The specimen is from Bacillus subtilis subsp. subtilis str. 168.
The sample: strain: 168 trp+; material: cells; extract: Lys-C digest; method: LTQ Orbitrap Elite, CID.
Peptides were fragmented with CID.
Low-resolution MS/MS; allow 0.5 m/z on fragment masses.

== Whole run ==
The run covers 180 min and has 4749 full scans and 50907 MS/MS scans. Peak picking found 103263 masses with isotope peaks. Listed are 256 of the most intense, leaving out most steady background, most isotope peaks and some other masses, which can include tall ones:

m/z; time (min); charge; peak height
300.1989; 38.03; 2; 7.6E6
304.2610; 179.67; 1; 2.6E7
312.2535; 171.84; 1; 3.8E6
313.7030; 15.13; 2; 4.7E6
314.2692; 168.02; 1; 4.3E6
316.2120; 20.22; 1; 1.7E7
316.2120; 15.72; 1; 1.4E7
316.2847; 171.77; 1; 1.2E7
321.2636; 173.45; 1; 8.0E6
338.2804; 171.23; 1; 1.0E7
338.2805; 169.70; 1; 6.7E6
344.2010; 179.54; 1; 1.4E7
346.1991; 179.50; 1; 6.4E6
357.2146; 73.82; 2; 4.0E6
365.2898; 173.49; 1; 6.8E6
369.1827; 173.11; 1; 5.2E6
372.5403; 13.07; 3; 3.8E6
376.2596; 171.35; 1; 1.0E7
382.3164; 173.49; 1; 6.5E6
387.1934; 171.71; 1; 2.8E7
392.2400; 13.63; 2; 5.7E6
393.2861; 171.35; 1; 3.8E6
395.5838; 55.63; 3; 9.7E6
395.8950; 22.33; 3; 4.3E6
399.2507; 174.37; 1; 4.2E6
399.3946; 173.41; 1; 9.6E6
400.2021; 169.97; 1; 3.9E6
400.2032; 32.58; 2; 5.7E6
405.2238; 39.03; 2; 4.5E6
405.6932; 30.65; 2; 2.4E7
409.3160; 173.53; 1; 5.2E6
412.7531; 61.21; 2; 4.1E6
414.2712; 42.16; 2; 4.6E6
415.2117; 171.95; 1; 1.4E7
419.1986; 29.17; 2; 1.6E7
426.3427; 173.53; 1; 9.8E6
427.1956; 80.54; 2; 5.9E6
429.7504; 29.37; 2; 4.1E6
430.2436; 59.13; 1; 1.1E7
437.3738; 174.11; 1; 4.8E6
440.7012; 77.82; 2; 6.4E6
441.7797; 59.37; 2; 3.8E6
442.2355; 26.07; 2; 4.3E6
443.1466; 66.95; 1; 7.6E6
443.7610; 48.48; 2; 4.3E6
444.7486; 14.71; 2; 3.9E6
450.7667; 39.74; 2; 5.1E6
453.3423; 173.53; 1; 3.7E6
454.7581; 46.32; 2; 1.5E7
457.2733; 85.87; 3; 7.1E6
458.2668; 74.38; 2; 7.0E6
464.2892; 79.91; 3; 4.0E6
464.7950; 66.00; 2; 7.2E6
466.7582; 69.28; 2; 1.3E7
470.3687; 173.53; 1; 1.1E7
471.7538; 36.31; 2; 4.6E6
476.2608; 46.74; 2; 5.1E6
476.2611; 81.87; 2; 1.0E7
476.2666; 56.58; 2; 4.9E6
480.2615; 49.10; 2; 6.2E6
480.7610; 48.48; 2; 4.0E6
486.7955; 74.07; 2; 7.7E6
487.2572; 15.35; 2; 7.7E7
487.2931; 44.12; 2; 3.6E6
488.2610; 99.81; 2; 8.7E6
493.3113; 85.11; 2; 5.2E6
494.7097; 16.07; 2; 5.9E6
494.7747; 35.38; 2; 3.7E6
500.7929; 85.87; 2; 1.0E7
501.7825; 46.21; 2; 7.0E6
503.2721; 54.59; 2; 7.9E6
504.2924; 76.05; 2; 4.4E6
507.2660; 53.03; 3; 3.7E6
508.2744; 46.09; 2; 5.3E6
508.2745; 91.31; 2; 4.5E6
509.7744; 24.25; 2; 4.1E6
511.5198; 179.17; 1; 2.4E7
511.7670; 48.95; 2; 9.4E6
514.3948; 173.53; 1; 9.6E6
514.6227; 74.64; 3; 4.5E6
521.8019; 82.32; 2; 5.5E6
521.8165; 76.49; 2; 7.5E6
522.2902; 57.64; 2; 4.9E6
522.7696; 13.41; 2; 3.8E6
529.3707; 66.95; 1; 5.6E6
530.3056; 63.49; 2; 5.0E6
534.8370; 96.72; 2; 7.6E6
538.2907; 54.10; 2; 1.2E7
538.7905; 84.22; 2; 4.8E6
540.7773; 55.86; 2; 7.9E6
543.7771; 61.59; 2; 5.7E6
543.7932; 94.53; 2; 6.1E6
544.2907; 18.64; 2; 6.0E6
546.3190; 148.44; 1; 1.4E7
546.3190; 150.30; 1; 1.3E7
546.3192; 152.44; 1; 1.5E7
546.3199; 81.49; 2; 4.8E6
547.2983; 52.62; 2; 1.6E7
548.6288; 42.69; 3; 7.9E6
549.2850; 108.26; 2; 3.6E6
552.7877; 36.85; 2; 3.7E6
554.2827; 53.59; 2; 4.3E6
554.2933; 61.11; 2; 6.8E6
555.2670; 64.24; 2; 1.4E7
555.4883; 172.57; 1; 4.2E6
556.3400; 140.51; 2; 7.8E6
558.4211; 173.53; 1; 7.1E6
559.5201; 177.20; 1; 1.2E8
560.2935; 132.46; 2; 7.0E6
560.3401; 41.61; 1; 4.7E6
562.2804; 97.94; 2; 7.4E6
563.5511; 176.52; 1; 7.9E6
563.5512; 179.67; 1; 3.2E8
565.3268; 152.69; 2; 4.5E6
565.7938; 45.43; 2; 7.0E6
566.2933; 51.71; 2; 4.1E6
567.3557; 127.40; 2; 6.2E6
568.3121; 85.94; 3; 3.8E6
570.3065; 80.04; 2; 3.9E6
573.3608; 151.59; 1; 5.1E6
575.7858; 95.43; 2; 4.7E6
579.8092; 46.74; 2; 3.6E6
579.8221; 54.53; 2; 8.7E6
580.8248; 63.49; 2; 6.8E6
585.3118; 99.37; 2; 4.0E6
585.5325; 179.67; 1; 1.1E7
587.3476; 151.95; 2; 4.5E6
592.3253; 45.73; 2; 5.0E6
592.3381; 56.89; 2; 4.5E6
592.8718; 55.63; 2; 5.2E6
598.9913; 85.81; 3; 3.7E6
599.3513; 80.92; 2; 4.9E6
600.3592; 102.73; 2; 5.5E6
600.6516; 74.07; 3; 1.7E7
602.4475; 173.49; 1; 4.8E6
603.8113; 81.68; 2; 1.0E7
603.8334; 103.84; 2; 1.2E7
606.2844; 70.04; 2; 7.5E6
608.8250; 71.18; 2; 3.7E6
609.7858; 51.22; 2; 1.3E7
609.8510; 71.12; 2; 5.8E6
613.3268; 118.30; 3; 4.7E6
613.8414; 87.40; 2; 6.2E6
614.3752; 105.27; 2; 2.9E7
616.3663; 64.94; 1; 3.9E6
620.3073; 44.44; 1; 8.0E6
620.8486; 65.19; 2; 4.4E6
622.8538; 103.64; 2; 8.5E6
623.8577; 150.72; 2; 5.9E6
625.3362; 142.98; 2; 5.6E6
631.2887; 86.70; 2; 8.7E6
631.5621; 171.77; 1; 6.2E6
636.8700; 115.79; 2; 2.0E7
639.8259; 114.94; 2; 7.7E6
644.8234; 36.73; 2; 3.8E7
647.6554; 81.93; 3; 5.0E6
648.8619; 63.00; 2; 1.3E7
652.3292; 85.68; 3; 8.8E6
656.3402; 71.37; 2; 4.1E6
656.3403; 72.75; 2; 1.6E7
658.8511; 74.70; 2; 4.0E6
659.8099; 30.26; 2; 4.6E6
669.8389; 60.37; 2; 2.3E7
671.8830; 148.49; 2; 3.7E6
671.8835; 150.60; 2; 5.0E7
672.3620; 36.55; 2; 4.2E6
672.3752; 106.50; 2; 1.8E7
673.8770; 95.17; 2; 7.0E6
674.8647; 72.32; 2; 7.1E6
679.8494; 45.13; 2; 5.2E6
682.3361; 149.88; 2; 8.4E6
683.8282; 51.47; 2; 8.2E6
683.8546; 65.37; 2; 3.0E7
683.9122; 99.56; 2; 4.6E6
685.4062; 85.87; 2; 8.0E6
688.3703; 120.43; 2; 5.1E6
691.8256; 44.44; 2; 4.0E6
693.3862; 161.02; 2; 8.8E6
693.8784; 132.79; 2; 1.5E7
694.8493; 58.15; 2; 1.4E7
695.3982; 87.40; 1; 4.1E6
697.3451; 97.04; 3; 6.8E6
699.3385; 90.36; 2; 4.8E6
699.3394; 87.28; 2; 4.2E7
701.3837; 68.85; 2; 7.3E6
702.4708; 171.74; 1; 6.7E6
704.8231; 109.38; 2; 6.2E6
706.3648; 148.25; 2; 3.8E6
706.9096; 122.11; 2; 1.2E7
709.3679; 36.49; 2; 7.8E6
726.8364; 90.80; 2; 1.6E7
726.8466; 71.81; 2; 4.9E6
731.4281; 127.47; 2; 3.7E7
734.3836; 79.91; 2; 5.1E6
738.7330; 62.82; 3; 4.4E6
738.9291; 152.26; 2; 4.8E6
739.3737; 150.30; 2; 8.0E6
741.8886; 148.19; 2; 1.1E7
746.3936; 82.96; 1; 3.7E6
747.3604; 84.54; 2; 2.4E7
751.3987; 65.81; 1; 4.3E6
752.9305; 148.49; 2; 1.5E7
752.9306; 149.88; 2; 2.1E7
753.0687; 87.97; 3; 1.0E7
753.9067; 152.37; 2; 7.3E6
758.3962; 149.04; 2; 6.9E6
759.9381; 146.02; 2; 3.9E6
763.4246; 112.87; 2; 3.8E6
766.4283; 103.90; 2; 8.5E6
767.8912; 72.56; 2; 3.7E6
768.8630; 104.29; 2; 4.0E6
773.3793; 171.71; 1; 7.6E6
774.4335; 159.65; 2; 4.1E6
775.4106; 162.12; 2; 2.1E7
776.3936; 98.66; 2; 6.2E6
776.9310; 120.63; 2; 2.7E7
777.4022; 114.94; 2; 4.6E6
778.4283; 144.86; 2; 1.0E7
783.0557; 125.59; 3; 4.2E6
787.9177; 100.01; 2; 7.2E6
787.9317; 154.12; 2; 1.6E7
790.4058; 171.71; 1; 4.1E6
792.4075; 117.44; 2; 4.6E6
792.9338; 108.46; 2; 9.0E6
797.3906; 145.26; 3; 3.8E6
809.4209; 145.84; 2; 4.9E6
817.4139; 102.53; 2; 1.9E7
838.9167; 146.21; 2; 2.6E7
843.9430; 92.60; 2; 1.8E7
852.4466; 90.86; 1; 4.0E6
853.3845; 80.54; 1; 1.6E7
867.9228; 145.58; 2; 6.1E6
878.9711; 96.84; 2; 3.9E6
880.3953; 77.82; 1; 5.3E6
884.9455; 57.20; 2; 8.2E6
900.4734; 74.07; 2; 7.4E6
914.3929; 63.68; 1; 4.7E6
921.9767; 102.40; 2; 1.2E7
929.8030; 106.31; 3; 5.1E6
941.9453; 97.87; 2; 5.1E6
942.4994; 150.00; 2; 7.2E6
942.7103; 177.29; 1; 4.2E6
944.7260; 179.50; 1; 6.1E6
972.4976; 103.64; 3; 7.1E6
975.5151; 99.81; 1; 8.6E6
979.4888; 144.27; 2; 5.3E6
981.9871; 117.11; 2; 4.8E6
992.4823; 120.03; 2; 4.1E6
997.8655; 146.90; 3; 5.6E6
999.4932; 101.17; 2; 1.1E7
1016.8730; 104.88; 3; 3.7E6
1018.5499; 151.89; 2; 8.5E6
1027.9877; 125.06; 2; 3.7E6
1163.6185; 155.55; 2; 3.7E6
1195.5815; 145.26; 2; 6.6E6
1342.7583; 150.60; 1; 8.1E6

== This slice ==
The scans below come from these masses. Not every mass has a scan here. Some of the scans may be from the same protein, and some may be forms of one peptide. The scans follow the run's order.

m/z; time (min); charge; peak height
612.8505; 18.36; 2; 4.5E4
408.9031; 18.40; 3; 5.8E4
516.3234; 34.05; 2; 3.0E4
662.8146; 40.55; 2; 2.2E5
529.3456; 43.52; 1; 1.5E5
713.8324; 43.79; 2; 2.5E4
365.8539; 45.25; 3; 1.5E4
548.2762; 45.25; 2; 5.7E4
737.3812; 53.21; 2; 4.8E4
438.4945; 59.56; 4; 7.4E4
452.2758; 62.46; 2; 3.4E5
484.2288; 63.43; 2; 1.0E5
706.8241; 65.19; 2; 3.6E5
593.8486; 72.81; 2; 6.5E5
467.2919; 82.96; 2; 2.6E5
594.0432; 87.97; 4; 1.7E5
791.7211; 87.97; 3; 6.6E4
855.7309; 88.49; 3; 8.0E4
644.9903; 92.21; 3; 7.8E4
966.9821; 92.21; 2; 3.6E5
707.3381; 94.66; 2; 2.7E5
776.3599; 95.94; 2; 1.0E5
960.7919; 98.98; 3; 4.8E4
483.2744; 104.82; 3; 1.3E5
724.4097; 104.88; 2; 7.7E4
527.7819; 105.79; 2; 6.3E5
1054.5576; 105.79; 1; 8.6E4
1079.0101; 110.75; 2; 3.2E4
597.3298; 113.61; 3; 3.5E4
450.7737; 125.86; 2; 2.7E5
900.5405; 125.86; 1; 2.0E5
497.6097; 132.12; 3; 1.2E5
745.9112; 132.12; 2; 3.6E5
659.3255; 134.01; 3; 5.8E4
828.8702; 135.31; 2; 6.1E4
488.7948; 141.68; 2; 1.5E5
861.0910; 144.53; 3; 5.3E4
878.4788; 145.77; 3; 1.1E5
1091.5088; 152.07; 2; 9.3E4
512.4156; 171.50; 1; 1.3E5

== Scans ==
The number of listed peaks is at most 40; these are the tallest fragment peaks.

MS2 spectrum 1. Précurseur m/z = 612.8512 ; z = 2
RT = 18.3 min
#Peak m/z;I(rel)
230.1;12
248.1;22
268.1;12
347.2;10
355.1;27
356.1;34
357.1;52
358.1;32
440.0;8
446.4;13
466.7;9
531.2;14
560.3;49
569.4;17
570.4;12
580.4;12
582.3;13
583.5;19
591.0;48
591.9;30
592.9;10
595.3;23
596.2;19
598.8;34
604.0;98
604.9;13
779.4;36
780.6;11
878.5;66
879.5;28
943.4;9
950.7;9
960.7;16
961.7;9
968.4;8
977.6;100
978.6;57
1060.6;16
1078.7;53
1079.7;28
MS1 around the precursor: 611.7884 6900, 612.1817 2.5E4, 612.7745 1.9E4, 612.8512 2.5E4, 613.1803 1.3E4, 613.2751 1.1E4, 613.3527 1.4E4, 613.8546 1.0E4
Labelled peaks: y2 at 248.1, y3 at 347.2, b8(2+) at 440.0, y4 at 446.4, precursor-H2O(2+) at 604.0, b7 at 779.4, b7 M+1 at 780.6, b8 at 878.5, b8 M+1 at 879.5, y9 at 960.7, y9 M+1 at 961.7, b9 at 977.6, b9 M+1 at 978.6, b10-H2O at 1060.6, b10 at 1078.7, b10 M+1 at 1079.7
Candidates, best first:
1. YTTSRAVVVTK (99%)
Protein: L-cystine-binding protein TcyA (tcyA, P42199)

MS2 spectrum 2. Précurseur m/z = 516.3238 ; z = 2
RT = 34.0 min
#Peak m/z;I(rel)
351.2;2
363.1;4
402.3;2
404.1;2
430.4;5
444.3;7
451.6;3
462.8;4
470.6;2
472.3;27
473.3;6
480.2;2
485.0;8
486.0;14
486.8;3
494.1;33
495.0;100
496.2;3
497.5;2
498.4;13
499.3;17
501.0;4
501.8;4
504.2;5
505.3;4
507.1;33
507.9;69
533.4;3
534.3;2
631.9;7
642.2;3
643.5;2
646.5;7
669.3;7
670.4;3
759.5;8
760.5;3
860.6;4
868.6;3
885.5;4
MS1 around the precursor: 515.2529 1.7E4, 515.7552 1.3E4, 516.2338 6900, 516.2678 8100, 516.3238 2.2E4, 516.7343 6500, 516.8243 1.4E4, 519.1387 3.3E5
Labelled peaks: y3 at 402.3, b4 at 499.3, precursor-H2O(2+) at 507.1, y4 at 533.4, y5 at 646.5, y6 at 759.5, y6 M+1 at 760.5, y7 at 860.6, b7 at 885.5
Candidates, best first:
1. (carb)-KTILMRVK (45%)
2. K(carb)TILMRVK (40%)
Protein: Aspartyl/glutamyl-tRNA(Asn/Gln) amidotransferase subunit B (gatB, O30509)

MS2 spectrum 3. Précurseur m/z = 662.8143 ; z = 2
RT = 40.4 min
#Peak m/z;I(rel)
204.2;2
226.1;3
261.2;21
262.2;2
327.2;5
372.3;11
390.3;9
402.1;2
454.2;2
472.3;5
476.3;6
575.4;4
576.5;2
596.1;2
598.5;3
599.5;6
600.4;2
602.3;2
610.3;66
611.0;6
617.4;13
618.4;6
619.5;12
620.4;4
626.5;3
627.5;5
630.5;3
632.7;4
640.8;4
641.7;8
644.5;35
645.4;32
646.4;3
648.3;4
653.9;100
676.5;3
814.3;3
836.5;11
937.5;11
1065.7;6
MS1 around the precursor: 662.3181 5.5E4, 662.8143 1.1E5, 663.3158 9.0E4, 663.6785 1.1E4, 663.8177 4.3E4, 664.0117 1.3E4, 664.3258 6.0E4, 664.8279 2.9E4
Labelled peaks: y3-NH3 at 372.3, b5-NH3 at 472.3, y4 at 476.3, y5 at 575.4, y5 M+1 at 576.5, precursor-H2O(2+) at 653.9, y6 at 676.5, y7 at 836.5, y8 at 937.5, y10 at 1065.7
Candidates, best first:
1. QMGATC(cam)TVSIEK (99%)
Protein: L-threonine 3-dehydrogenase (tdh, O31776)

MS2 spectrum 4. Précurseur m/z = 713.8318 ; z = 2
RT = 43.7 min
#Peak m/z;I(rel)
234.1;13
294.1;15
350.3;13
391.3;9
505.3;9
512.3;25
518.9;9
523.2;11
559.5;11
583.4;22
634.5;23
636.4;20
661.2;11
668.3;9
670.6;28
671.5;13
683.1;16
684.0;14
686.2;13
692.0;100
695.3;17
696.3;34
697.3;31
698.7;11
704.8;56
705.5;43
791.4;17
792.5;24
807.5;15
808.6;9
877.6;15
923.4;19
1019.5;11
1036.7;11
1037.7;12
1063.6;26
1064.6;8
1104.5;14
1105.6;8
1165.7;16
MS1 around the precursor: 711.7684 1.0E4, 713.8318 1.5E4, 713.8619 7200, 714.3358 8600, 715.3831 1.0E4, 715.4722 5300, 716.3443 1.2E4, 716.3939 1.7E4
Labelled peaks: a2 at 234.1, b3 at 391.3, y9(2+) at 518.9, y10(2+) at 583.4, y6 at 636.4, precursor-H2O(2+) at 704.8, b6 at 791.4, y7 at 792.5, y8 at 923.4, y9 at 1036.7, b9 at 1063.6, b9 M+1 at 1064.6, y10 at 1165.7
Candidates, best first:
1. (cam)-GFELMRSGQC(cam)GK (70%)
Protein: L-threonine 3-dehydrogenase (tdh, O31776), if the peptide is right

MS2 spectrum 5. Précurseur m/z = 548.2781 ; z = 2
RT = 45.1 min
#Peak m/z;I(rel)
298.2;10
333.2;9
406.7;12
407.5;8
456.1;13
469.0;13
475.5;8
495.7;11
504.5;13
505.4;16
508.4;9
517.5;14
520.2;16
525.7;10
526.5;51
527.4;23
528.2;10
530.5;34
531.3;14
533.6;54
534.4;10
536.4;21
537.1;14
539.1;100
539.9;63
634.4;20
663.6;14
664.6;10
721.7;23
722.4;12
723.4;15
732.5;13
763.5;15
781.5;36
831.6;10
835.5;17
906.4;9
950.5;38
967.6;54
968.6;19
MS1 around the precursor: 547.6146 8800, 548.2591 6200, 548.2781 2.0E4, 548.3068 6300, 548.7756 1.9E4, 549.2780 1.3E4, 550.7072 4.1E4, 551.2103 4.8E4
Labelled peaks: b2-NH3 at 298.2, y3 at 333.2, b8(2+) or y8-H2O(2+) at 475.5, precursor-H2O(2+) at 539.1, y6 at 634.4, b6 at 763.5, y7 at 781.5, y8 at 967.6, y8 M+1 at 968.6
Candidates, best first:
1. KWFGEDVSK (95%)
Protein: L-cystine-binding protein TcyA (tcyA, P42199)

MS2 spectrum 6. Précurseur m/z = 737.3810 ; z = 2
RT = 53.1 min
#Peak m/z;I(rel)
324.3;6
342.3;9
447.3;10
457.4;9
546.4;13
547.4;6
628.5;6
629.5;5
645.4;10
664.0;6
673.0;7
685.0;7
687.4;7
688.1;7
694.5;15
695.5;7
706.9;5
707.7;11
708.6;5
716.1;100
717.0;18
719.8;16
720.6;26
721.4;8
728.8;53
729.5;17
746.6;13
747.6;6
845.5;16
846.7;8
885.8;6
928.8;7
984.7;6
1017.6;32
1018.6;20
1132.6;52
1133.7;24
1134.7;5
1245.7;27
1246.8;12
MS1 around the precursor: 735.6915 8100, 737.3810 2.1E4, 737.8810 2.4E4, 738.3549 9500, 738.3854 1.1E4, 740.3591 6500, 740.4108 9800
Labelled peaks: b3-H2O at 324.3, b3 at 342.3, y4 at 447.3, b4 at 457.4, y5 at 546.4, y5 M+1 at 547.4, y6-NH3 at 628.5, y6 at 645.4, y13(2+) at 687.4, precursor-H2O(2+) at 728.8, y7 at 746.6, y7 M+1 at 747.6, y8 at 845.5, y8 M+1 at 846.7, y10 at 1017.6, y10 M+1 at 1018.6, y11 at 1132.6, y11 M+1 at 1133.7, y12 at 1245.7, y12 M+1 at 1246.8
Candidates, best first:
1. (carb)-GKIDGDVTVVNGEK (85%)
Protein: Anti-sigma-W factor RsiW (rsiW, Q45588)

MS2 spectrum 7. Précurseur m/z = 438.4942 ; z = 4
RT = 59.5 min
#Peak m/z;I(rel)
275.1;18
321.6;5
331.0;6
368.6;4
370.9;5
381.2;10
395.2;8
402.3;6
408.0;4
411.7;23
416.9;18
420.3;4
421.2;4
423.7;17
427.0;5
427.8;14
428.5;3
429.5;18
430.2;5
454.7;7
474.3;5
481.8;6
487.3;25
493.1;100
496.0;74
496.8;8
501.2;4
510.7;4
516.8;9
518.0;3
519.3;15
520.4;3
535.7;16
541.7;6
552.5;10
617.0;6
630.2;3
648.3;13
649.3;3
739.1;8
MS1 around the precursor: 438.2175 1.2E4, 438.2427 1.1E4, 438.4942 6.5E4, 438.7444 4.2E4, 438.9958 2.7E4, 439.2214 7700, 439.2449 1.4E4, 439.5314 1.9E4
Labelled peaks: y3 at 275.1, y7(2+) at 381.2, b10(3+) at 411.7, y11(3+) at 423.7, b12(3+) at 493.1, b8(2+) at 496.0, b13(3+) at 516.8, y5 at 519.3, y5 M+1 at 520.4, b14(3+) at 535.7, b9(2+) at 552.5, b10(2+) at 617.0, y6-H2O at 630.2, y6 at 648.3, y6 M+1 at 649.3, b12(2+) at 739.1
Candidates, best first:
1. (carb)-RIGITRLHLEEDAGK (70%)
Protein: Aspartyl/glutamyl-tRNA(Asn/Gln) amidotransferase subunit B (gatB, O30509), if the peptide is right

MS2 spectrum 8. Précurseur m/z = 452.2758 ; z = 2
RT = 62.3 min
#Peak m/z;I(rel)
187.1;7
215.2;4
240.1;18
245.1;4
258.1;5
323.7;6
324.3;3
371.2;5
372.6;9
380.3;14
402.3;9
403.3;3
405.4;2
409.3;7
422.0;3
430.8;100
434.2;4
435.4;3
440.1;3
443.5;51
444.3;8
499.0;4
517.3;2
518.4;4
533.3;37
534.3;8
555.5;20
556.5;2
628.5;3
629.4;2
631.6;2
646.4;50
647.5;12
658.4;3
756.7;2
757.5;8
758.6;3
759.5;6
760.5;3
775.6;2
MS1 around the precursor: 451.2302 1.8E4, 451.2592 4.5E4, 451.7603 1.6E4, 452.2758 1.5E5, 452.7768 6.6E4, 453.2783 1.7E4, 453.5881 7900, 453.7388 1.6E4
Labelled peaks: b2-H2O at 240.1, b2 at 258.1, b3 at 371.2, y6(2+) at 380.3, y3 at 402.3, y3 M+1 at 403.3, precursor-H2O(2+) at 443.5, y4 at 533.3, y4 M+1 at 534.3, y5 at 646.4, y5 M+1 at 647.5, b5 at 658.4, b6 at 757.5, b6 M+1 at 758.6, y6 at 759.5, y6 M+1 at 760.5
Candidates, best first:
1. (carb)-TILMRVK (80%)
Protein: Aspartyl/glutamyl-tRNA(Asn/Gln) amidotransferase subunit B (gatB, O30509), if the peptide is right

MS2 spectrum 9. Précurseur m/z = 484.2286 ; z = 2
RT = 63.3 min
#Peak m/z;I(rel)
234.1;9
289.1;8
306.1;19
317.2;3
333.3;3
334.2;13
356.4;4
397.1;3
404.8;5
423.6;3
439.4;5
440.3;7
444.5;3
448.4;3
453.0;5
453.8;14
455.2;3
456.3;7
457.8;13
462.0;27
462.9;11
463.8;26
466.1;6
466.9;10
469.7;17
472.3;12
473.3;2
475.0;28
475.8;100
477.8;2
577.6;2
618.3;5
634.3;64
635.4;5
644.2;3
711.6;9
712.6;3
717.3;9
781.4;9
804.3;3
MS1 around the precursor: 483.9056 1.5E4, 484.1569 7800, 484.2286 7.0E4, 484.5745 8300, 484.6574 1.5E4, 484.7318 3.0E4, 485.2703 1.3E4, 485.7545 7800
Compared with scan 5, this peptide measures about 128.10 Da lighter. The peaks in common include scan 5's y3, y6 and y7.
Labelled peaks: y2 at 234.1, y5(2+) at 289.1, a2 at 306.1, y3 at 333.3, b2 at 334.2, y4 at 448.4, y6 at 634.3, y7 at 781.4
Candidates, best first:
1. WFGEDVSK (99%)
Protein: L-cystine-binding protein TcyA (tcyA, P42199)

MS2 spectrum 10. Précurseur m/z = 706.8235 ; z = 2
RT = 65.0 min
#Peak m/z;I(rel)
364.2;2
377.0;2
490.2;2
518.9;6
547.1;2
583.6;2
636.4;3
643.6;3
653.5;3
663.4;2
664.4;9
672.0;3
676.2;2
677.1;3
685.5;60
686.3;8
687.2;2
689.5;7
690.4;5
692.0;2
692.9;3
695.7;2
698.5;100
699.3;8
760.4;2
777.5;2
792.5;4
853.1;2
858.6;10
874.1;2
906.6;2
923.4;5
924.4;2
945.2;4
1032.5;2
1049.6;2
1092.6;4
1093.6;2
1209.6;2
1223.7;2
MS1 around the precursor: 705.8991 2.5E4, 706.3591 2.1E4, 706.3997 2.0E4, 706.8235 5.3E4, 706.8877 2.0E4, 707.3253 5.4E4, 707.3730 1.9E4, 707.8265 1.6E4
Labelled peaks: y3 at 364.2, b4 at 490.2, y9(2+) at 518.9, y6 at 636.4, b6-NH3 at 760.4, b6 at 777.5, y7 at 792.5, y8 at 923.4, y8 M+1 at 924.4, b9 at 1049.6, b10 at 1209.6
Candidates, best first:
1. (carb)-GFELMRSGQC(cam)GK (85%)
Protein: L-threonine 3-dehydrogenase (tdh, O31776)

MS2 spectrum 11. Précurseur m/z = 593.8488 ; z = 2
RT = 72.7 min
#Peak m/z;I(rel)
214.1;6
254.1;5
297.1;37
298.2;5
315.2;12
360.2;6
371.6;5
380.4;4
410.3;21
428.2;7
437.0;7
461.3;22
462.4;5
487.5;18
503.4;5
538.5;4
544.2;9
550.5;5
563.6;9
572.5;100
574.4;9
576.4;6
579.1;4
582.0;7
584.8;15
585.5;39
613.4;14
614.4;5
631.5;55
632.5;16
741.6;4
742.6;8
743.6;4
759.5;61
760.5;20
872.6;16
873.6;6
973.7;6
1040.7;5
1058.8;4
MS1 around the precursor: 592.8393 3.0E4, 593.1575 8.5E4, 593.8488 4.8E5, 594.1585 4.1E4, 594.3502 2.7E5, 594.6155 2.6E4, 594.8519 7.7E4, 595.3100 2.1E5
Labelled peaks: b2 at 214.1, b3-H2O at 297.1, b3 at 315.2, y3 at 360.2, y7(2+) at 380.4, b4-H2O at 410.3, y8(2+) at 437.0, y4 at 461.3, y4 M+1 at 462.4, y9(2+) at 487.5, b5-H2O at 538.5, y10(2+) at 544.2, y5 at 574.4, precursor-H2O(2+) at 584.8, b6 at 613.4, y6 at 631.5, y6 M+1 at 632.5, y7-H2O at 741.6, y7 at 759.5, y7 M+1 at 760.5, y8 at 872.6, y8 M+1 at 873.6, y9 at 973.7, b10 at 1040.7
Candidates, best first:
1. (carb)-GLTIQGITGRK (90%)
Protein: L-threonine 3-dehydrogenase (tdh, O31776)

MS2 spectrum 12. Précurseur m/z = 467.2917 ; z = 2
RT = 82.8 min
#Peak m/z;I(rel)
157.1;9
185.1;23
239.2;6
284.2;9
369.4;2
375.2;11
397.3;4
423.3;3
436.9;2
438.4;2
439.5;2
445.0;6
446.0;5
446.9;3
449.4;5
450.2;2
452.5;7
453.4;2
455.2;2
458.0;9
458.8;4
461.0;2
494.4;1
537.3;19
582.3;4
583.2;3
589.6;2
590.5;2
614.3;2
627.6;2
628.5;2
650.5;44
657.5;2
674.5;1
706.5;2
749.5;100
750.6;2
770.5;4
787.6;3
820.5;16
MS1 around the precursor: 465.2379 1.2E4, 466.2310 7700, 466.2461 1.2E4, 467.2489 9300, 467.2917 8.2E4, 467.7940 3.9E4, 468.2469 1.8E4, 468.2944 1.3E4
Labelled peaks: a2 at 157.1, b2 at 185.1, b3 at 284.2, y6(2+) at 375.2, b4 at 397.3, y3 at 423.3, y4 at 537.3, y5 at 650.5, y6 at 749.5, y6 M+1 at 750.6, b7-NH3 at 770.5, b7 at 787.6, y7 at 820.5
Candidates, best first:
1. LAVLNYLK (99%)
Protein: L-cystine-binding protein TcyA (tcyA, P42199)

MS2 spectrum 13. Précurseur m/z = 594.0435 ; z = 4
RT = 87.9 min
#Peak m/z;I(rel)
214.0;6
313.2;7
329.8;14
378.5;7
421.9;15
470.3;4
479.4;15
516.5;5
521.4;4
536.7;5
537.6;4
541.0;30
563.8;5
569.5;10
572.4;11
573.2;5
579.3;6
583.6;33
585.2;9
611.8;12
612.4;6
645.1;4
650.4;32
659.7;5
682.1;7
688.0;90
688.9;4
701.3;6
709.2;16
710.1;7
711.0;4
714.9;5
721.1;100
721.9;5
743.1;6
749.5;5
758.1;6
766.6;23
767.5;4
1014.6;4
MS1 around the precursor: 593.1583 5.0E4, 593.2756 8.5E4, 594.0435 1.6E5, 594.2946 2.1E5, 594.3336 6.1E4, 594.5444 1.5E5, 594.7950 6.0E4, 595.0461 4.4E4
Labelled peaks: b2 at 214.0, b3 at 313.2, y5(2+) at 329.8, y7(2+) at 421.9, y8(2+) at 479.4, y9(2+) at 536.7, b5 at 541.0, y15(3+) at 611.8, y16(3+) at 650.4, y17(3+) at 688.0, y12(2+) or b12(2+) at 709.2, y18(3+) at 721.1, b13(2+) at 766.6
Candidates, best first:
1. (carb)-GIVLDMKRETDDDSPHFQVK (85%)
Protein: Uncharacterized protein YukJ (yukJ, C0SPB1)

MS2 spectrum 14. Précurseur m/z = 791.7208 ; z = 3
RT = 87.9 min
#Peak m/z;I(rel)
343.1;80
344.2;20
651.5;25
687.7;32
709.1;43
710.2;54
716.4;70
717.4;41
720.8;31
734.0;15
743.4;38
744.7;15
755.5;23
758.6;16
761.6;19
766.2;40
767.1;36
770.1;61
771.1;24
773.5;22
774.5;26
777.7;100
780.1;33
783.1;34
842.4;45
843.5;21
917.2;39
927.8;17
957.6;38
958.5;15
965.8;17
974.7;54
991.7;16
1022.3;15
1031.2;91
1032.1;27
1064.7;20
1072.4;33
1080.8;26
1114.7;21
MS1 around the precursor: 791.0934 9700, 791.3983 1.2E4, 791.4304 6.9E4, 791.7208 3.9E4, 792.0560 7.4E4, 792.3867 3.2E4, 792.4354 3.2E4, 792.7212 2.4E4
Labelled peaks: b11(2+) at 651.5, y17(3+) at 687.7, b12(2+) or y12(2+) at 709.1, b18(3+) at 710.2, y18(3+) at 720.8, b19(3+) at 743.4, y6 at 755.5, y19(3+) at 758.6, b13(2+) at 766.2, y7 at 842.4, y7 M+1 at 843.5, y15(2+) at 917.2, y8 at 957.6, y8 M+1 at 958.5, y16(2+) at 974.7, b17-H2O(2+) at 991.7, y17(2+) at 1031.2, b18(2+) at 1064.7, y9 at 1072.4, y18(2+) at 1080.8
Candidates, best first:
1. (carb)-GIVLDMKRETDDDSPHFQVK (25%)
Protein: Uncharacterized protein YukJ (yukJ, C0SPB1), if the peptide is right

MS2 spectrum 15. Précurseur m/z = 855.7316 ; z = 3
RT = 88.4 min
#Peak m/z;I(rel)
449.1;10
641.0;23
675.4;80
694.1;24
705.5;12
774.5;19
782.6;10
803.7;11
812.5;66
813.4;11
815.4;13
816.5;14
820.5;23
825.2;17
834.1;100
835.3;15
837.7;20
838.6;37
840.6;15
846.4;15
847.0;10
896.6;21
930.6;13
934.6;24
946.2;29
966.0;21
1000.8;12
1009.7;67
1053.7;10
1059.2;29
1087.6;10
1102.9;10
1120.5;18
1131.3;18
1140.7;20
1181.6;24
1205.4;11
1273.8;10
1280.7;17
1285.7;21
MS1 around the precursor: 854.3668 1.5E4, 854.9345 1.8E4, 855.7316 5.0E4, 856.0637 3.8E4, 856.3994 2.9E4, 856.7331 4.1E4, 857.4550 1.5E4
Labelled peaks: b4 at 449.1, y11(2+) at 641.0, y6 at 675.4, y7 at 774.5, y14(2+) at 815.4, b15(2+) at 816.5, b16(2+) at 896.6, y16(2+) at 930.6, y8 at 934.6, b17(2+) at 946.2, y17(2+) at 966.0, y18(2+) at 1009.7, y19(2+) at 1059.2, y10 at 1120.5, b20(2+) at 1131.3, y20(2+) at 1140.7, b21(2+) at 1181.6, y21(2+) at 1205.4, y11 at 1280.7, b12 at 1285.7
Candidates, best first:
1. VGEYVSAETHIVC(cam)GEC(cam)VPC(cam)LTGK (99%)
Protein: L-threonine 3-dehydrogenase (tdh, O31776)

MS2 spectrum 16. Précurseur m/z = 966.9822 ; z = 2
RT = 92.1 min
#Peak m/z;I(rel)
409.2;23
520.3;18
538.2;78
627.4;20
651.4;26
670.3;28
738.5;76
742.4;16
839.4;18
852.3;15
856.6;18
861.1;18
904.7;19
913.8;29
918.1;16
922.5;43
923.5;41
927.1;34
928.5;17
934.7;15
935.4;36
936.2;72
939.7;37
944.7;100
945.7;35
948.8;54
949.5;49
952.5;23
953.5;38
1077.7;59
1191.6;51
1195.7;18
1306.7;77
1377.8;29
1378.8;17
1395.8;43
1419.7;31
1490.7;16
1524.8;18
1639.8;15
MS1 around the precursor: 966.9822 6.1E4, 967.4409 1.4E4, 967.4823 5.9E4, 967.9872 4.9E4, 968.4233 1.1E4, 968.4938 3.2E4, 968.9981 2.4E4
Labelled peaks: y3 at 409.2, y4-H2O at 520.3, y4 at 538.2, b6 at 627.4, y5 at 651.4, y6 at 738.5, b7 at 742.4, b8 at 856.6, y15(2+) at 861.1, b9-H2O at 952.5, y9 at 1077.7, y10 at 1191.6, b11 at 1195.7, y11 at 1306.7, b13-H2O at 1377.8, b13 at 1395.8, y12 at 1419.7, y13 at 1490.7, b14 at 1524.8, b15 at 1639.8
Candidates, best first:
1. LVTEALDNNPQSIEDFK (99%)
Protein: Aspartyl/glutamyl-tRNA(Asn/Gln) amidotransferase subunit B (gatB, O30509)

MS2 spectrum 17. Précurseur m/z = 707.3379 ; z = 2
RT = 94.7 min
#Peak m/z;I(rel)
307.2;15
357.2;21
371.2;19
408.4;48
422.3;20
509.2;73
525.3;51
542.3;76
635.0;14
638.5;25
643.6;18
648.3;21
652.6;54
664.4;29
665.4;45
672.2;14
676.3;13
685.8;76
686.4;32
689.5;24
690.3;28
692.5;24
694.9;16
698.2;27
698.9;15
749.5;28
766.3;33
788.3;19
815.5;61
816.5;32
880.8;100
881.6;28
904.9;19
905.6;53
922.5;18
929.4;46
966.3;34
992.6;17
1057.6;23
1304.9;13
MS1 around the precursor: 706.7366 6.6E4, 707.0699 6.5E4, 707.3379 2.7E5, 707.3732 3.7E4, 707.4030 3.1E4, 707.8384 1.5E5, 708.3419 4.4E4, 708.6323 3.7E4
Labelled peaks: y2 at 307.2, b3 at 357.2, y3 at 422.3, y4 at 509.2, b5 at 648.3, y6 at 665.4, precursor-H2O(2+) at 698.2, b6 at 749.5, y7 at 766.3, b7-H2O at 788.3, b8 at 905.6, y8 at 929.4, b9 at 992.6, y9 at 1057.6
Candidates, best first:
1. (carb)-SIIQYTGVSDC(cam)K (85%)
Protein: Aspartyl/glutamyl-tRNA(Asn/Gln) amidotransferase subunit B (gatB, O30509)

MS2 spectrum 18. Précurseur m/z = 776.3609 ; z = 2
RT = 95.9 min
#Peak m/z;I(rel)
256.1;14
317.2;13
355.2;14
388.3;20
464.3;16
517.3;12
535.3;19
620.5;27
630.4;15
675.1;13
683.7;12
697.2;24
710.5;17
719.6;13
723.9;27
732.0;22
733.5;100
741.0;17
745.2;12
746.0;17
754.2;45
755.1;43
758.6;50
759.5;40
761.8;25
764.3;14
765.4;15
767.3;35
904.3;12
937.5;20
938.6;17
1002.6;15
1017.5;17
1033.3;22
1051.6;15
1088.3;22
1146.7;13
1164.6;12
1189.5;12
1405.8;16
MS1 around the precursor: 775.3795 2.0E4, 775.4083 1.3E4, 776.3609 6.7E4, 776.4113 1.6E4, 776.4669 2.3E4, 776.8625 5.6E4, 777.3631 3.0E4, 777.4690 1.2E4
Labelled peaks: b3 at 317.2, b4 at 388.3, y4 at 464.3, y5-H2O or y9-H2O(2+) at 517.3, y5 at 535.3, y6-H2O at 630.4, y13-H2O(2+) at 710.5, y13(2+) at 719.6, precursor-H2O(2+) at 767.3, b8 at 904.3, y8 at 937.5, b9 at 1017.5, y9 at 1051.6, y10 at 1164.6, b11 at 1189.5, b13 at 1405.8
Candidates, best first:
1. (carb)-AAMALNC(cam)EIATDTK (90%)
Protein: Aspartyl/glutamyl-tRNA(Asn/Gln) amidotransferase subunit B (gatB, O30509)

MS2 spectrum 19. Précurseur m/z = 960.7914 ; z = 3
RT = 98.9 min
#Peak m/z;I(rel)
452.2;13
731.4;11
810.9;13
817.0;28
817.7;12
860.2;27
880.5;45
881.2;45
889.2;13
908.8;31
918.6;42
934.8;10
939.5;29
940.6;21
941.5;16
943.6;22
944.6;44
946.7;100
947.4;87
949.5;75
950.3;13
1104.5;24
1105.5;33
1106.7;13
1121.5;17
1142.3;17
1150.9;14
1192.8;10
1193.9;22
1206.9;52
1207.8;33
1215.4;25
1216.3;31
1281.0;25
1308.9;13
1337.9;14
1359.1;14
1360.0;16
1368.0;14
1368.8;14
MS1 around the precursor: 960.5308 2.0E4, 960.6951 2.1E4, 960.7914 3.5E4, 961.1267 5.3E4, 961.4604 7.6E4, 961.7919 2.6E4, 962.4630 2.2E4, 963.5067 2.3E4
Labelled peaks: y4 at 452.2, y13(2+) or y19(3+) at 731.4, y22(3+) at 817.0, y16(2+) at 880.5, b9-NH3 at 1104.5, y10 at 1105.5, y10 M+1 at 1106.7, b9 at 1121.5, b20(2+) at 1150.9, b24(2+) at 1368.0
Candidates, best first:
1. (carb)-MEEGSLRC(cam)DANISLRPIGQEEFGTK (35%)
Protein: Aspartyl/glutamyl-tRNA(Asn/Gln) amidotransferase subunit B (gatB, O30509), if the peptide is right

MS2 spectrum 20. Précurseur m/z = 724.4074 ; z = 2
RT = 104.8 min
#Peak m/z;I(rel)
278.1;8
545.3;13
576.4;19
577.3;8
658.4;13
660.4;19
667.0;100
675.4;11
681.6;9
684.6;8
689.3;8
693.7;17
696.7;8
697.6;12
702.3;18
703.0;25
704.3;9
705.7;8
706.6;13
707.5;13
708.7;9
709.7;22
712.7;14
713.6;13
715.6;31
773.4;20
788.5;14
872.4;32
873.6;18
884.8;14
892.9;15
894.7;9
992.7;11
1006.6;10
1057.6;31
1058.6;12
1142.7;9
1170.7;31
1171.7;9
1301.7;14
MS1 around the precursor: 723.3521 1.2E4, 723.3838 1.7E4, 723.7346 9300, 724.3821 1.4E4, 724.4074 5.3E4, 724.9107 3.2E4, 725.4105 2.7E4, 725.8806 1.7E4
Labelled peaks: y2 at 278.1, y5 at 576.4, y5 M+1 at 577.3, y6-NH3 at 658.4, b6 at 660.4, y12(2+) at 667.0, y6 at 675.4, precursor-H2O(2+) at 715.6, b7 at 773.4, y7 at 788.5, b8 at 872.4, b8 M+1 at 873.6, b10 at 1057.6, b10 M+1 at 1058.6, a11 at 1142.7, b11 at 1170.7, b11 M+1 at 1171.7, b12 at 1301.7
Candidates, best first:
1. DRAIGFLVGQIMK (99%)
Protein: Aspartyl/glutamyl-tRNA(Asn/Gln) amidotransferase subunit B (gatB, O30509)

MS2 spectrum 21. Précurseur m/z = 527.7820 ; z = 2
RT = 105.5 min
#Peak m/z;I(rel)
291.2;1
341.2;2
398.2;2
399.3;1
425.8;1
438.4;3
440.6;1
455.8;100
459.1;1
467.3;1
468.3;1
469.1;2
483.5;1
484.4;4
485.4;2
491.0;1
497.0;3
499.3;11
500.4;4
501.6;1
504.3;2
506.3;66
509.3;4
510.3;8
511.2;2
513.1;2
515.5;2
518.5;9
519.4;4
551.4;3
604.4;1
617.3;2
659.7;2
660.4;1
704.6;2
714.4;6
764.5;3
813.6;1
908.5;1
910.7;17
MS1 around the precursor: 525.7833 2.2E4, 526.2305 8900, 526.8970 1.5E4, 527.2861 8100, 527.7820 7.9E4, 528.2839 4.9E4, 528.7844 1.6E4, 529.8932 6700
Labelled peaks: b3 at 341.2, y4 at 438.4, y8(2+) at 455.8, b4 at 504.3, precursor-H2O(2+) at 518.5, y5 at 551.4, y6 at 714.4, b6 at 764.5, y8 at 910.7
Candidates, best first:
1. (carb)-TPVYIFGSK (90%)
Protein: Uncharacterized protein YukJ (yukJ, C0SPB1)

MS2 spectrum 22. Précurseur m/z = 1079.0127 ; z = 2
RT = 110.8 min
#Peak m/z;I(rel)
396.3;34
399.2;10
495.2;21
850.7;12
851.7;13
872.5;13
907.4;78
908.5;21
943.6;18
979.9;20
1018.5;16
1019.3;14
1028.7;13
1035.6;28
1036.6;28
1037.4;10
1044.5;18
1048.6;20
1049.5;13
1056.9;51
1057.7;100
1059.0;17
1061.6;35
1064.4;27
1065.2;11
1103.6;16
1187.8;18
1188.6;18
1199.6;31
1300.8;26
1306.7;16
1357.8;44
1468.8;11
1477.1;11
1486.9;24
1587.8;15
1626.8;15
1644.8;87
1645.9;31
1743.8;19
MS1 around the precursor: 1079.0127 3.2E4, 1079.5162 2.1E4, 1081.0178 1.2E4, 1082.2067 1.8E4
Labelled peaks: b4-H2O at 396.3, y3 at 399.2, b5-H2O at 495.2, y15(2+) at 872.5, y7 at 907.4, y7 M+1 at 908.5, y17(2+) at 979.9, y8-H2O at 1018.5, b11-H2O at 1103.6, y9 at 1199.6, y10 at 1300.8, y11 at 1357.8, y12-H2O at 1468.8, y12 at 1486.9, y13 at 1587.8, y14-H2O at 1626.8, y14 at 1644.8, y14 M+1 at 1645.9, y15 at 1743.8
Candidates, best first:
1. (carb)-GVLTVGTEGTYEPFTYHDK (70%)
Protein: L-cystine-binding protein TcyA (tcyA, P42199), if the peptide is right

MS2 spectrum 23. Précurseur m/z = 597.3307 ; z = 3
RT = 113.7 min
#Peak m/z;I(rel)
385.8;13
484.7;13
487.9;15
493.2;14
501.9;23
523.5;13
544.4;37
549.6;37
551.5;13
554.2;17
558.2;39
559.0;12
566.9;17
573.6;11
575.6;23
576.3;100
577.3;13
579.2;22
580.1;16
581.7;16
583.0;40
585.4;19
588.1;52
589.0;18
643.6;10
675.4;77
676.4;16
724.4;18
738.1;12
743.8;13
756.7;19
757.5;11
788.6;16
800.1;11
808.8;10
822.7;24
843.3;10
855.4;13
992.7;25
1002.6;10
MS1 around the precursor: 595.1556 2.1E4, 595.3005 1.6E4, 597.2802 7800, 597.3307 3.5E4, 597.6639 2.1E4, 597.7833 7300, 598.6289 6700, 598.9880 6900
Relative to scan 20, the neutral mass is about 342.17 Da heavier. Shared peaks include that scan's y5 and y6. Shifted by that mass: that scan's b6 to 1002.6 (b9 here).
Labelled peaks: b9(2+) at 501.9, b10-H2O(2+) at 549.6, b10(2+) or y5-H2O at 558.2, y5 at 576.3, y5 M+1 at 577.3, y6 at 675.4, y6 M+1 at 676.4, y13(2+) at 724.4, y7 or y14(2+) at 788.6, b15(2+) at 822.7, b8 at 855.4, y9 at 992.7, b9 at 1002.6
Candidates, best first:
1. (carb)-NGKDRAIGFLVGQIMK (75%)
2. NGK(carb)DRAIGFLVGQIMK (15%)
Protein: Aspartyl/glutamyl-tRNA(Asn/Gln) amidotransferase subunit B (gatB, O30509)

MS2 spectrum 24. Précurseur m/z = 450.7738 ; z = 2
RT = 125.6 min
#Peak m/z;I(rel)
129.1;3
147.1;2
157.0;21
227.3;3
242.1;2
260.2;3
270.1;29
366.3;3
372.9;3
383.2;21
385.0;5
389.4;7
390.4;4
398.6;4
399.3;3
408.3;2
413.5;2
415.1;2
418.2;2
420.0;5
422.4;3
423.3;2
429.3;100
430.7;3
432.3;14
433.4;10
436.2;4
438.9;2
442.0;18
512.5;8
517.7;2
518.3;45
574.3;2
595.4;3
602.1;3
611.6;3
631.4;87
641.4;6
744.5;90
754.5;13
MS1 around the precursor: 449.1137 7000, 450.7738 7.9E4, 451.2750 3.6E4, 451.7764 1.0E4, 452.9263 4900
Labelled peaks: y1 at 147.1, b1 at 157.0, y2 at 260.2, b2 at 270.1, y6(2+) at 372.9, b3 at 383.2, y3 at 389.4, precursor-H2O(2+) at 442.0, b4 at 512.5, y4 at 518.3, y5 at 631.4, b5 at 641.4, y6 at 744.5, b6 at 754.5
Candidates, best first:
1. (carb)-ILLEEIK (85%)
Protein: Aspartyl/glutamyl-tRNA(Asn/Gln) amidotransferase subunit B (gatB, O30509) (or a close relative)

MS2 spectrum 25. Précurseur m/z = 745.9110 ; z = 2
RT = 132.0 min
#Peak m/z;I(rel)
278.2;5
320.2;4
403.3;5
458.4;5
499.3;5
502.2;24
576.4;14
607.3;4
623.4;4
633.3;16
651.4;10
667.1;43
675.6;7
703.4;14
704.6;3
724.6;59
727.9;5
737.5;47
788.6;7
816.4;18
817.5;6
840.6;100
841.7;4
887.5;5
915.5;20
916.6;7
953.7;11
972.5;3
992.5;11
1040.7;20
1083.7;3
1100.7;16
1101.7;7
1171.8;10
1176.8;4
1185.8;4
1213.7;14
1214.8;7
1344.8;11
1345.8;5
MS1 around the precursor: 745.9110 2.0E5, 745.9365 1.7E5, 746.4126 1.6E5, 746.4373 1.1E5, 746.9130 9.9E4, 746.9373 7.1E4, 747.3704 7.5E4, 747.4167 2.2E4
Against scan 20, the neutral mass is about 43.01 Da heavier. Shared peaks include that scan's y2, y5, y6 and y12(2+). Shifted by that mass: scan 20's b6 to 703.4, b7 to 816.4, b8 to 915.5, b10 to 1100.7, b11 to 1213.7.
Labelled peaks: y2 at 278.2, b8(2+) at 458.4, b4 at 499.3, y4-NH3 at 502.2, y5 at 576.4, y12(2+) at 667.1, y6 at 675.6, b6 at 703.4, b6 M+1 at 704.6, b7 at 816.4, b7 M+1 at 817.5, a8 at 887.5, b8 at 915.5, b8 M+1 at 916.6, b9 at 972.5, y9 at 992.5, b10-NH3 at 1083.7, b10 at 1100.7, b10 M+1 at 1101.7, y11 at 1176.8, a11 at 1185.8, b11 at 1213.7, b11 M+1 at 1214.8, b12 at 1344.8, b12 M+1 at 1345.8
Candidates, best first:
1. (carb)-DRAIGFLVGQIMK (75%)
Protein: Aspartyl/glutamyl-tRNA(Asn/Gln) amidotransferase subunit B (gatB, O30509), if the peptide is right

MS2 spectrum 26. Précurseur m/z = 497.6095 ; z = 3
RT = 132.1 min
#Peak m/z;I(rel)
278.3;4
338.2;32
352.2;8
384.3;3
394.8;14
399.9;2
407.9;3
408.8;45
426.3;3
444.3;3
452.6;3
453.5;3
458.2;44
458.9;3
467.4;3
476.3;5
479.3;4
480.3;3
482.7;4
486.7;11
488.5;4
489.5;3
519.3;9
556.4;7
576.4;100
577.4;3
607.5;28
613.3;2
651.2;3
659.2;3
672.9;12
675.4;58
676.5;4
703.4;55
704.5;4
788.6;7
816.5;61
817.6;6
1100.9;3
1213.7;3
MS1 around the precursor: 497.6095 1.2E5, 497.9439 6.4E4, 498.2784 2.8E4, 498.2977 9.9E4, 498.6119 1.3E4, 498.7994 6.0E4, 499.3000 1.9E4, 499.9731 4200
Compared with scan 20, this peptide measures about 43.01 Da heavier. The peaks in common include scan 20's y2, y5, y6 and y7. Moved by the same mass: that scan's b6 to 703.4, b7 to 816.5, b11 to 1213.7.
Labelled peaks: y2 at 278.3, y6(2+) at 338.2, b6(2+) at 352.2, y7(2+) at 394.8, b7-H2O(2+) at 399.9, b7(2+) at 408.8, b8(2+) at 458.2, b9(2+) at 486.7, y4 at 519.3, b5 at 556.4, y5 at 576.4, y5 M+1 at 577.4, b11(2+) at 607.5, b12(2+) at 672.9, y6 at 675.4, y6 M+1 at 676.5, b6 at 703.4, b6 M+1 at 704.5, y7 at 788.6, b7 at 816.5, b7 M+1 at 817.6, b11 at 1213.7
Candidates, best first:
1. (carb)-DRAIGFLVGQIMK (75%)
Protein: Aspartyl/glutamyl-tRNA(Asn/Gln) amidotransferase subunit B (gatB, O30509), if the peptide is right

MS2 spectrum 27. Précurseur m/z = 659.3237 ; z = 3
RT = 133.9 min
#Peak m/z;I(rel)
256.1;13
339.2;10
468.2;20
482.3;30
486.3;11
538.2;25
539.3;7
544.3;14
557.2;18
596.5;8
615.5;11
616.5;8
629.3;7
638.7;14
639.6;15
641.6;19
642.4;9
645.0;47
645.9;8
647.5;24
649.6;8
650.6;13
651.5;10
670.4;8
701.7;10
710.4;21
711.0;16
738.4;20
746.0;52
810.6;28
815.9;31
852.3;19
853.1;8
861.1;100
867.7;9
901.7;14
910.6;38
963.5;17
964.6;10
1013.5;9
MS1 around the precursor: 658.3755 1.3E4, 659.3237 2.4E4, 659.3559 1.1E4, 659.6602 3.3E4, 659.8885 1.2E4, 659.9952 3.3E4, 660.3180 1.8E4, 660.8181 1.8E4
Relative to scan 16, the neutral mass is about 43.00 Da heavier. The peaks in common include scan 16's y4, y6 and y15(2+). Shifted by that mass: scan 16's b6 to 670.4.
Labelled peaks: b2 at 256.1, b3-H2O at 339.2, b4-H2O at 468.2, y8(2+) at 482.3, b4 at 486.3, y4 at 538.2, b5 at 557.2, y10(2+) at 596.5, b6 at 670.4, y12(2+) at 710.4, y6 at 738.4, y13(2+) at 746.0, y14(2+) at 810.6, y15(2+) at 861.1, y16(2+) at 910.6, y8 at 963.5, y8 M+1 at 964.6, b9 at 1013.5
Candidates, best first:
1. (carb)-LVTEALDNNPQSIEDFK (80%)
Protein: Aspartyl/glutamyl-tRNA(Asn/Gln) amidotransferase subunit B (gatB, O30509), if the peptide is right

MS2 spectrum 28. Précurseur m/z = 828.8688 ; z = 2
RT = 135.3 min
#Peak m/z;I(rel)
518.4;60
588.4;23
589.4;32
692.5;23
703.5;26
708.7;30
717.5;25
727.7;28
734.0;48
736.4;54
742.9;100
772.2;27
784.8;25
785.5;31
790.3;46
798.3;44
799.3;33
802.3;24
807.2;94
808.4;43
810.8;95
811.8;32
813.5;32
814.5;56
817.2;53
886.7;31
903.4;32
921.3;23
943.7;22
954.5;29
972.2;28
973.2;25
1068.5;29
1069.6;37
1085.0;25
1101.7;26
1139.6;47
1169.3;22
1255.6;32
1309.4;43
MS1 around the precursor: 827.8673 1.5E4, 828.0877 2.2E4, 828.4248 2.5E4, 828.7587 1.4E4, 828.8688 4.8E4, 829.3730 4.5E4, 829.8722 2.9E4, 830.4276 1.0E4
Labelled peaks: y5 at 518.4, b4 at 588.4, y6 at 589.4, y12(2+) at 692.5, y7 at 736.4, y13(2+) at 742.9, b6 at 790.3, b7-H2O at 903.4, b7 at 921.3, y9 at 954.5, b8 at 1068.5, y10 at 1069.6, b9 at 1139.6, y11 at 1255.6
Candidates, best first:
1. (carb)-ETQWDSMFAGLNSK (90%)
Protein: L-cystine-binding protein TcyA (tcyA, P42199)

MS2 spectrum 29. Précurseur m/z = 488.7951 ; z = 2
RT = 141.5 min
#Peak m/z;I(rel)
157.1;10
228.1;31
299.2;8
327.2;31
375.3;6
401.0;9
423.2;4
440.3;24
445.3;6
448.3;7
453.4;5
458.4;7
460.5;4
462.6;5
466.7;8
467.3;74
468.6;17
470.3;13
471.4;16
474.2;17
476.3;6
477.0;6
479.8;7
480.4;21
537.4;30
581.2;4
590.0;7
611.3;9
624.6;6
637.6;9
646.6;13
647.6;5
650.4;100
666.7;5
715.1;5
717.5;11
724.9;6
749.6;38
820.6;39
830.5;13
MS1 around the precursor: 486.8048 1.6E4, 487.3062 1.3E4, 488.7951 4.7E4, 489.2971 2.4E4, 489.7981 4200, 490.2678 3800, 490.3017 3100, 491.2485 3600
Relative to scan 12, this peptide measures about 43.01 Da heavier. Shared peaks include scan 12's y3, y4, y5, y6, y6(2+) and y7. Moved by the same mass: scan 12's b2 to 228.1, b3 to 327.2, b4 to 440.3, b7 to 830.5.
Labelled peaks: b1 at 157.1, b2 at 228.1, a3 at 299.2, b3 at 327.2, y6(2+) at 375.3, y3 at 423.2, b4 at 440.3, precursor-H2O(2+) at 479.8, y4 at 537.4, y5 at 650.4, b6 at 717.5, y6 at 749.6, y7 at 820.6, b7 at 830.5
Candidates, best first:
1. (carb)-LAVLNYLK (85%)
Protein: L-cystine-binding protein TcyA (tcyA, P42199)

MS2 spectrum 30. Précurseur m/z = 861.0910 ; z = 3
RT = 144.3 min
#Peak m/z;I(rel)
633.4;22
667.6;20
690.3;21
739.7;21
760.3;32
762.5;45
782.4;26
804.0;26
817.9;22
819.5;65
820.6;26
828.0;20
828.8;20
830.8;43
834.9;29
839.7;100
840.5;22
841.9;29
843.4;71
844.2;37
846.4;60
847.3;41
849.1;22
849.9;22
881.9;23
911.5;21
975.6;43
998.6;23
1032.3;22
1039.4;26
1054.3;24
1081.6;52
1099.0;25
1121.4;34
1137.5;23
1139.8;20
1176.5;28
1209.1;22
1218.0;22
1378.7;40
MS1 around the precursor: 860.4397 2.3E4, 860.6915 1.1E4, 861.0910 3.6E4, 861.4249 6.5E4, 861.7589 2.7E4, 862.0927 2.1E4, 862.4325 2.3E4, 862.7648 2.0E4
Labelled peaks: b12(2+) or b6-H2O at 690.3, b13(2+) at 739.7, y7 at 762.5, b14(2+) at 804.0, y8 at 819.5, y8 M+1 at 820.6, b16(2+) at 881.9, y10 at 975.6, b19(2+) at 1032.3, y20(2+) at 1039.4, b20(2+) at 1081.6, b23-H2O(2+) at 1209.1, b23(2+) at 1218.0, b12 at 1378.7
Candidates, best first:
1. (carb)-TPYVFGHEFSGIVEGVGENVSSVK (30%)
Protein: L-threonine 3-dehydrogenase (tdh, O31776), if the peptide is right

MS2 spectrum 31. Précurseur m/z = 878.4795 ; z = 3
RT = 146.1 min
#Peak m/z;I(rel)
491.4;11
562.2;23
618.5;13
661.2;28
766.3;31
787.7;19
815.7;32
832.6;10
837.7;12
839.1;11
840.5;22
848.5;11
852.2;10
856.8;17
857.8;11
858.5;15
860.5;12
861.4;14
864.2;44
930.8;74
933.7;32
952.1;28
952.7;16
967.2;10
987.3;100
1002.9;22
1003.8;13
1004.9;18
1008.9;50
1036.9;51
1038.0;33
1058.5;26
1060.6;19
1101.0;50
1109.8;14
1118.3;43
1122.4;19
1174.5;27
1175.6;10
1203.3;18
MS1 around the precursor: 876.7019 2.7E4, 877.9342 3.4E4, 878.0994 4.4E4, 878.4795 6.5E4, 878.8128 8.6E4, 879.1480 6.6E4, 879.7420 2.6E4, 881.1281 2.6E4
Labelled peaks: b5 or y8(2+) at 491.4, b6 at 562.2, b7 at 661.2, y13(2+) at 766.3, y14(2+) at 815.7, y7-H2O at 848.5, y16(2+) at 930.8, y17(2+) at 987.3, y18(2+) at 1036.9, y20(2+) at 1101.0, y21(2+) at 1174.5
Candidates, best first:
1. (carb)-DGAFGAVLTEVPIPEIDKHEVLIK (35%)
Protein: L-threonine 3-dehydrogenase (tdh, O31776), if the peptide is right

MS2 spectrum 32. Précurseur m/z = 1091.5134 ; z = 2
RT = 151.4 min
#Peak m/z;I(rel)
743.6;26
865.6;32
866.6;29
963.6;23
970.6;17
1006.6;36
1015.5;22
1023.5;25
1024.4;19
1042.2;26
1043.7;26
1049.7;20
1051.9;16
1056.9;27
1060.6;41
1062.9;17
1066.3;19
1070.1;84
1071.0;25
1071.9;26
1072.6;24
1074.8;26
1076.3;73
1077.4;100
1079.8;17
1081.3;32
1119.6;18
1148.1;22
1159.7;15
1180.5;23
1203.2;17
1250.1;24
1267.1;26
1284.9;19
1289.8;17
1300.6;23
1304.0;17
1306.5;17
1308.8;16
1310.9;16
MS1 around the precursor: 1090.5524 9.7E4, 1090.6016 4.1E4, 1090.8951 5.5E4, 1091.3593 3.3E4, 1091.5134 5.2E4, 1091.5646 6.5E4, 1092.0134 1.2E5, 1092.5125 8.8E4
Labelled peaks: b6 at 743.6, y7 at 865.6, y17(2+) at 970.6, y9 at 1023.5, y9 M+1 at 1024.4, b9 at 1060.6, b10 at 1159.7, y12 at 1308.8
Candidates, best first:
1. (carb)-QASNWLMGEVSAYLNAEQK (40%)
Protein: Aspartyl/glutamyl-tRNA(Asn/Gln) amidotransferase subunit B (gatB, O30509), if the peptide is right

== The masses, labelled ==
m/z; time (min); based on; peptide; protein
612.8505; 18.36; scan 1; YTTSRAVVVTK; tcyA
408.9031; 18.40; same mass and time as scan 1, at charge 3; YTTSRAVVVTK; tcyA
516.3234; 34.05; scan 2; (carb)-KTILMRVK (site uncertain); gatB
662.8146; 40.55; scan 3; QMGATC(cam)TVSIEK; tdh
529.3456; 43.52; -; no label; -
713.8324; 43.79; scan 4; (cam)-GFELMRSGQC(cam)GK (uncertain); tdh, if the peptide is right
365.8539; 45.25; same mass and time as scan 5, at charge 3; KWFGEDVSK; tcyA
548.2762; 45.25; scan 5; KWFGEDVSK; tcyA
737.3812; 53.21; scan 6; (carb)-GKIDGDVTVVNGEK; rsiW
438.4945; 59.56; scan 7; (carb)-RIGITRLHLEEDAGK (uncertain); gatB, if the peptide is right
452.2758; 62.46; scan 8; (carb)-TILMRVK (uncertain); gatB, if the peptide is right
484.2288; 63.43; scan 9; WFGEDVSK; tcyA
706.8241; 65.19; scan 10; (carb)-GFELMRSGQC(cam)GK; tdh
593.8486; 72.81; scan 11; (carb)-GLTIQGITGRK; tdh
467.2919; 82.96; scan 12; LAVLNYLK; tcyA
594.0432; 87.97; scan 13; (carb)-GIVLDMKRETDDDSPHFQVK; yukJ
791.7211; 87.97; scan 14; (carb)-GIVLDMKRETDDDSPHFQVK (only a guess); yukJ, if the peptide is right
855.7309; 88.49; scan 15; VGEYVSAETHIVC(cam)GEC(cam)VPC(cam)LTGK; tdh
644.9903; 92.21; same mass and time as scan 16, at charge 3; LVTEALDNNPQSIEDFK; gatB
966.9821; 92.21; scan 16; LVTEALDNNPQSIEDFK; gatB
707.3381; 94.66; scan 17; (carb)-SIIQYTGVSDC(cam)K; gatB
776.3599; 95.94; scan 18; (carb)-AAMALNC(cam)EIATDTK; gatB
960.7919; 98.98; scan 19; (carb)-MEEGSLRC(cam)DANISLRPIGQEEFGTK (only a guess); gatB, if the peptide is right
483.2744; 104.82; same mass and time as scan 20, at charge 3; DRAIGFLVGQIMK; gatB
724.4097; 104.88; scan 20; DRAIGFLVGQIMK; gatB
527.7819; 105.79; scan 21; (carb)-TPVYIFGSK; yukJ
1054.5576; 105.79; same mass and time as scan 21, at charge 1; (carb)-TPVYIFGSK; yukJ
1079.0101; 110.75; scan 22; (carb)-GVLTVGTEGTYEPFTYHDK (uncertain); tcyA, if the peptide is right
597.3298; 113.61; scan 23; (carb)-NGKDRAIGFLVGQIMK (site uncertain); gatB
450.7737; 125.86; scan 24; (carb)-ILLEEIK; gatB (or a close relative)
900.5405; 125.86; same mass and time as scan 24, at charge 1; (carb)-ILLEEIK; gatB (or a close relative)
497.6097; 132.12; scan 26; (carb)-DRAIGFLVGQIMK (uncertain); gatB, if the peptide is right
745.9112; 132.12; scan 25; (carb)-DRAIGFLVGQIMK (uncertain); gatB, if the peptide is right
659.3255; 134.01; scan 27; (carb)-LVTEALDNNPQSIEDFK (uncertain); gatB, if the peptide is right
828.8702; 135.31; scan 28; (carb)-ETQWDSMFAGLNSK; tcyA
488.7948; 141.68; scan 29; (carb)-LAVLNYLK; tcyA
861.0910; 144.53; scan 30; (carb)-TPYVFGHEFSGIVEGVGENVSSVK (only a guess); tdh, if the peptide is right
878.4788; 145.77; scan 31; (carb)-DGAFGAVLTEVPIPEIDKHEVLIK (only a guess); tdh, if the peptide is right
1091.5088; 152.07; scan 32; (carb)-QASNWLMGEVSAYLNAEQK (only a guess); gatB, if the peptide is right
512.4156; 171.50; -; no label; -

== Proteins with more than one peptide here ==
- Scans 1, 5, 9, 12, 28 and 29: 5 peptides of L-cystine-binding protein TcyA (tcyA, P42199). These scans cover residues 91-104, 128-138, 200-207 and 260-268 of its 268 residues. Scan 22 may belong here too.
- Scans 2, 16, 17, 18, 20, 23 and 24: 7 peptides of Aspartyl/glutamyl-tRNA(Asn/Gln) amidotransferase subunit B (gatB, O30509). These scans cover residues 62-75, 173-184, 255-262, 422-454 and 468-474 of its 476 residues. 1 of the peptides could also come from a close relative. Scans 7, 8, 19, 25, 26, 27 and 32 may belong here too.
- Scans 3, 10, 11 and 15: 4 peptides of L-threonine 3-dehydrogenase (tdh, O31776). These scans cover residues 86-108, 211-222, 286-296 and 331-342 of its 347 residues. Scans 4, 30 and 31 may belong here too.
- Scans 13 and 21: 2 peptides of Uncharacterized protein YukJ (yukJ, C0SPB1). These scans cover residues 11-30 and 132-140 of its 225 residues. Scan 14 may belong here too.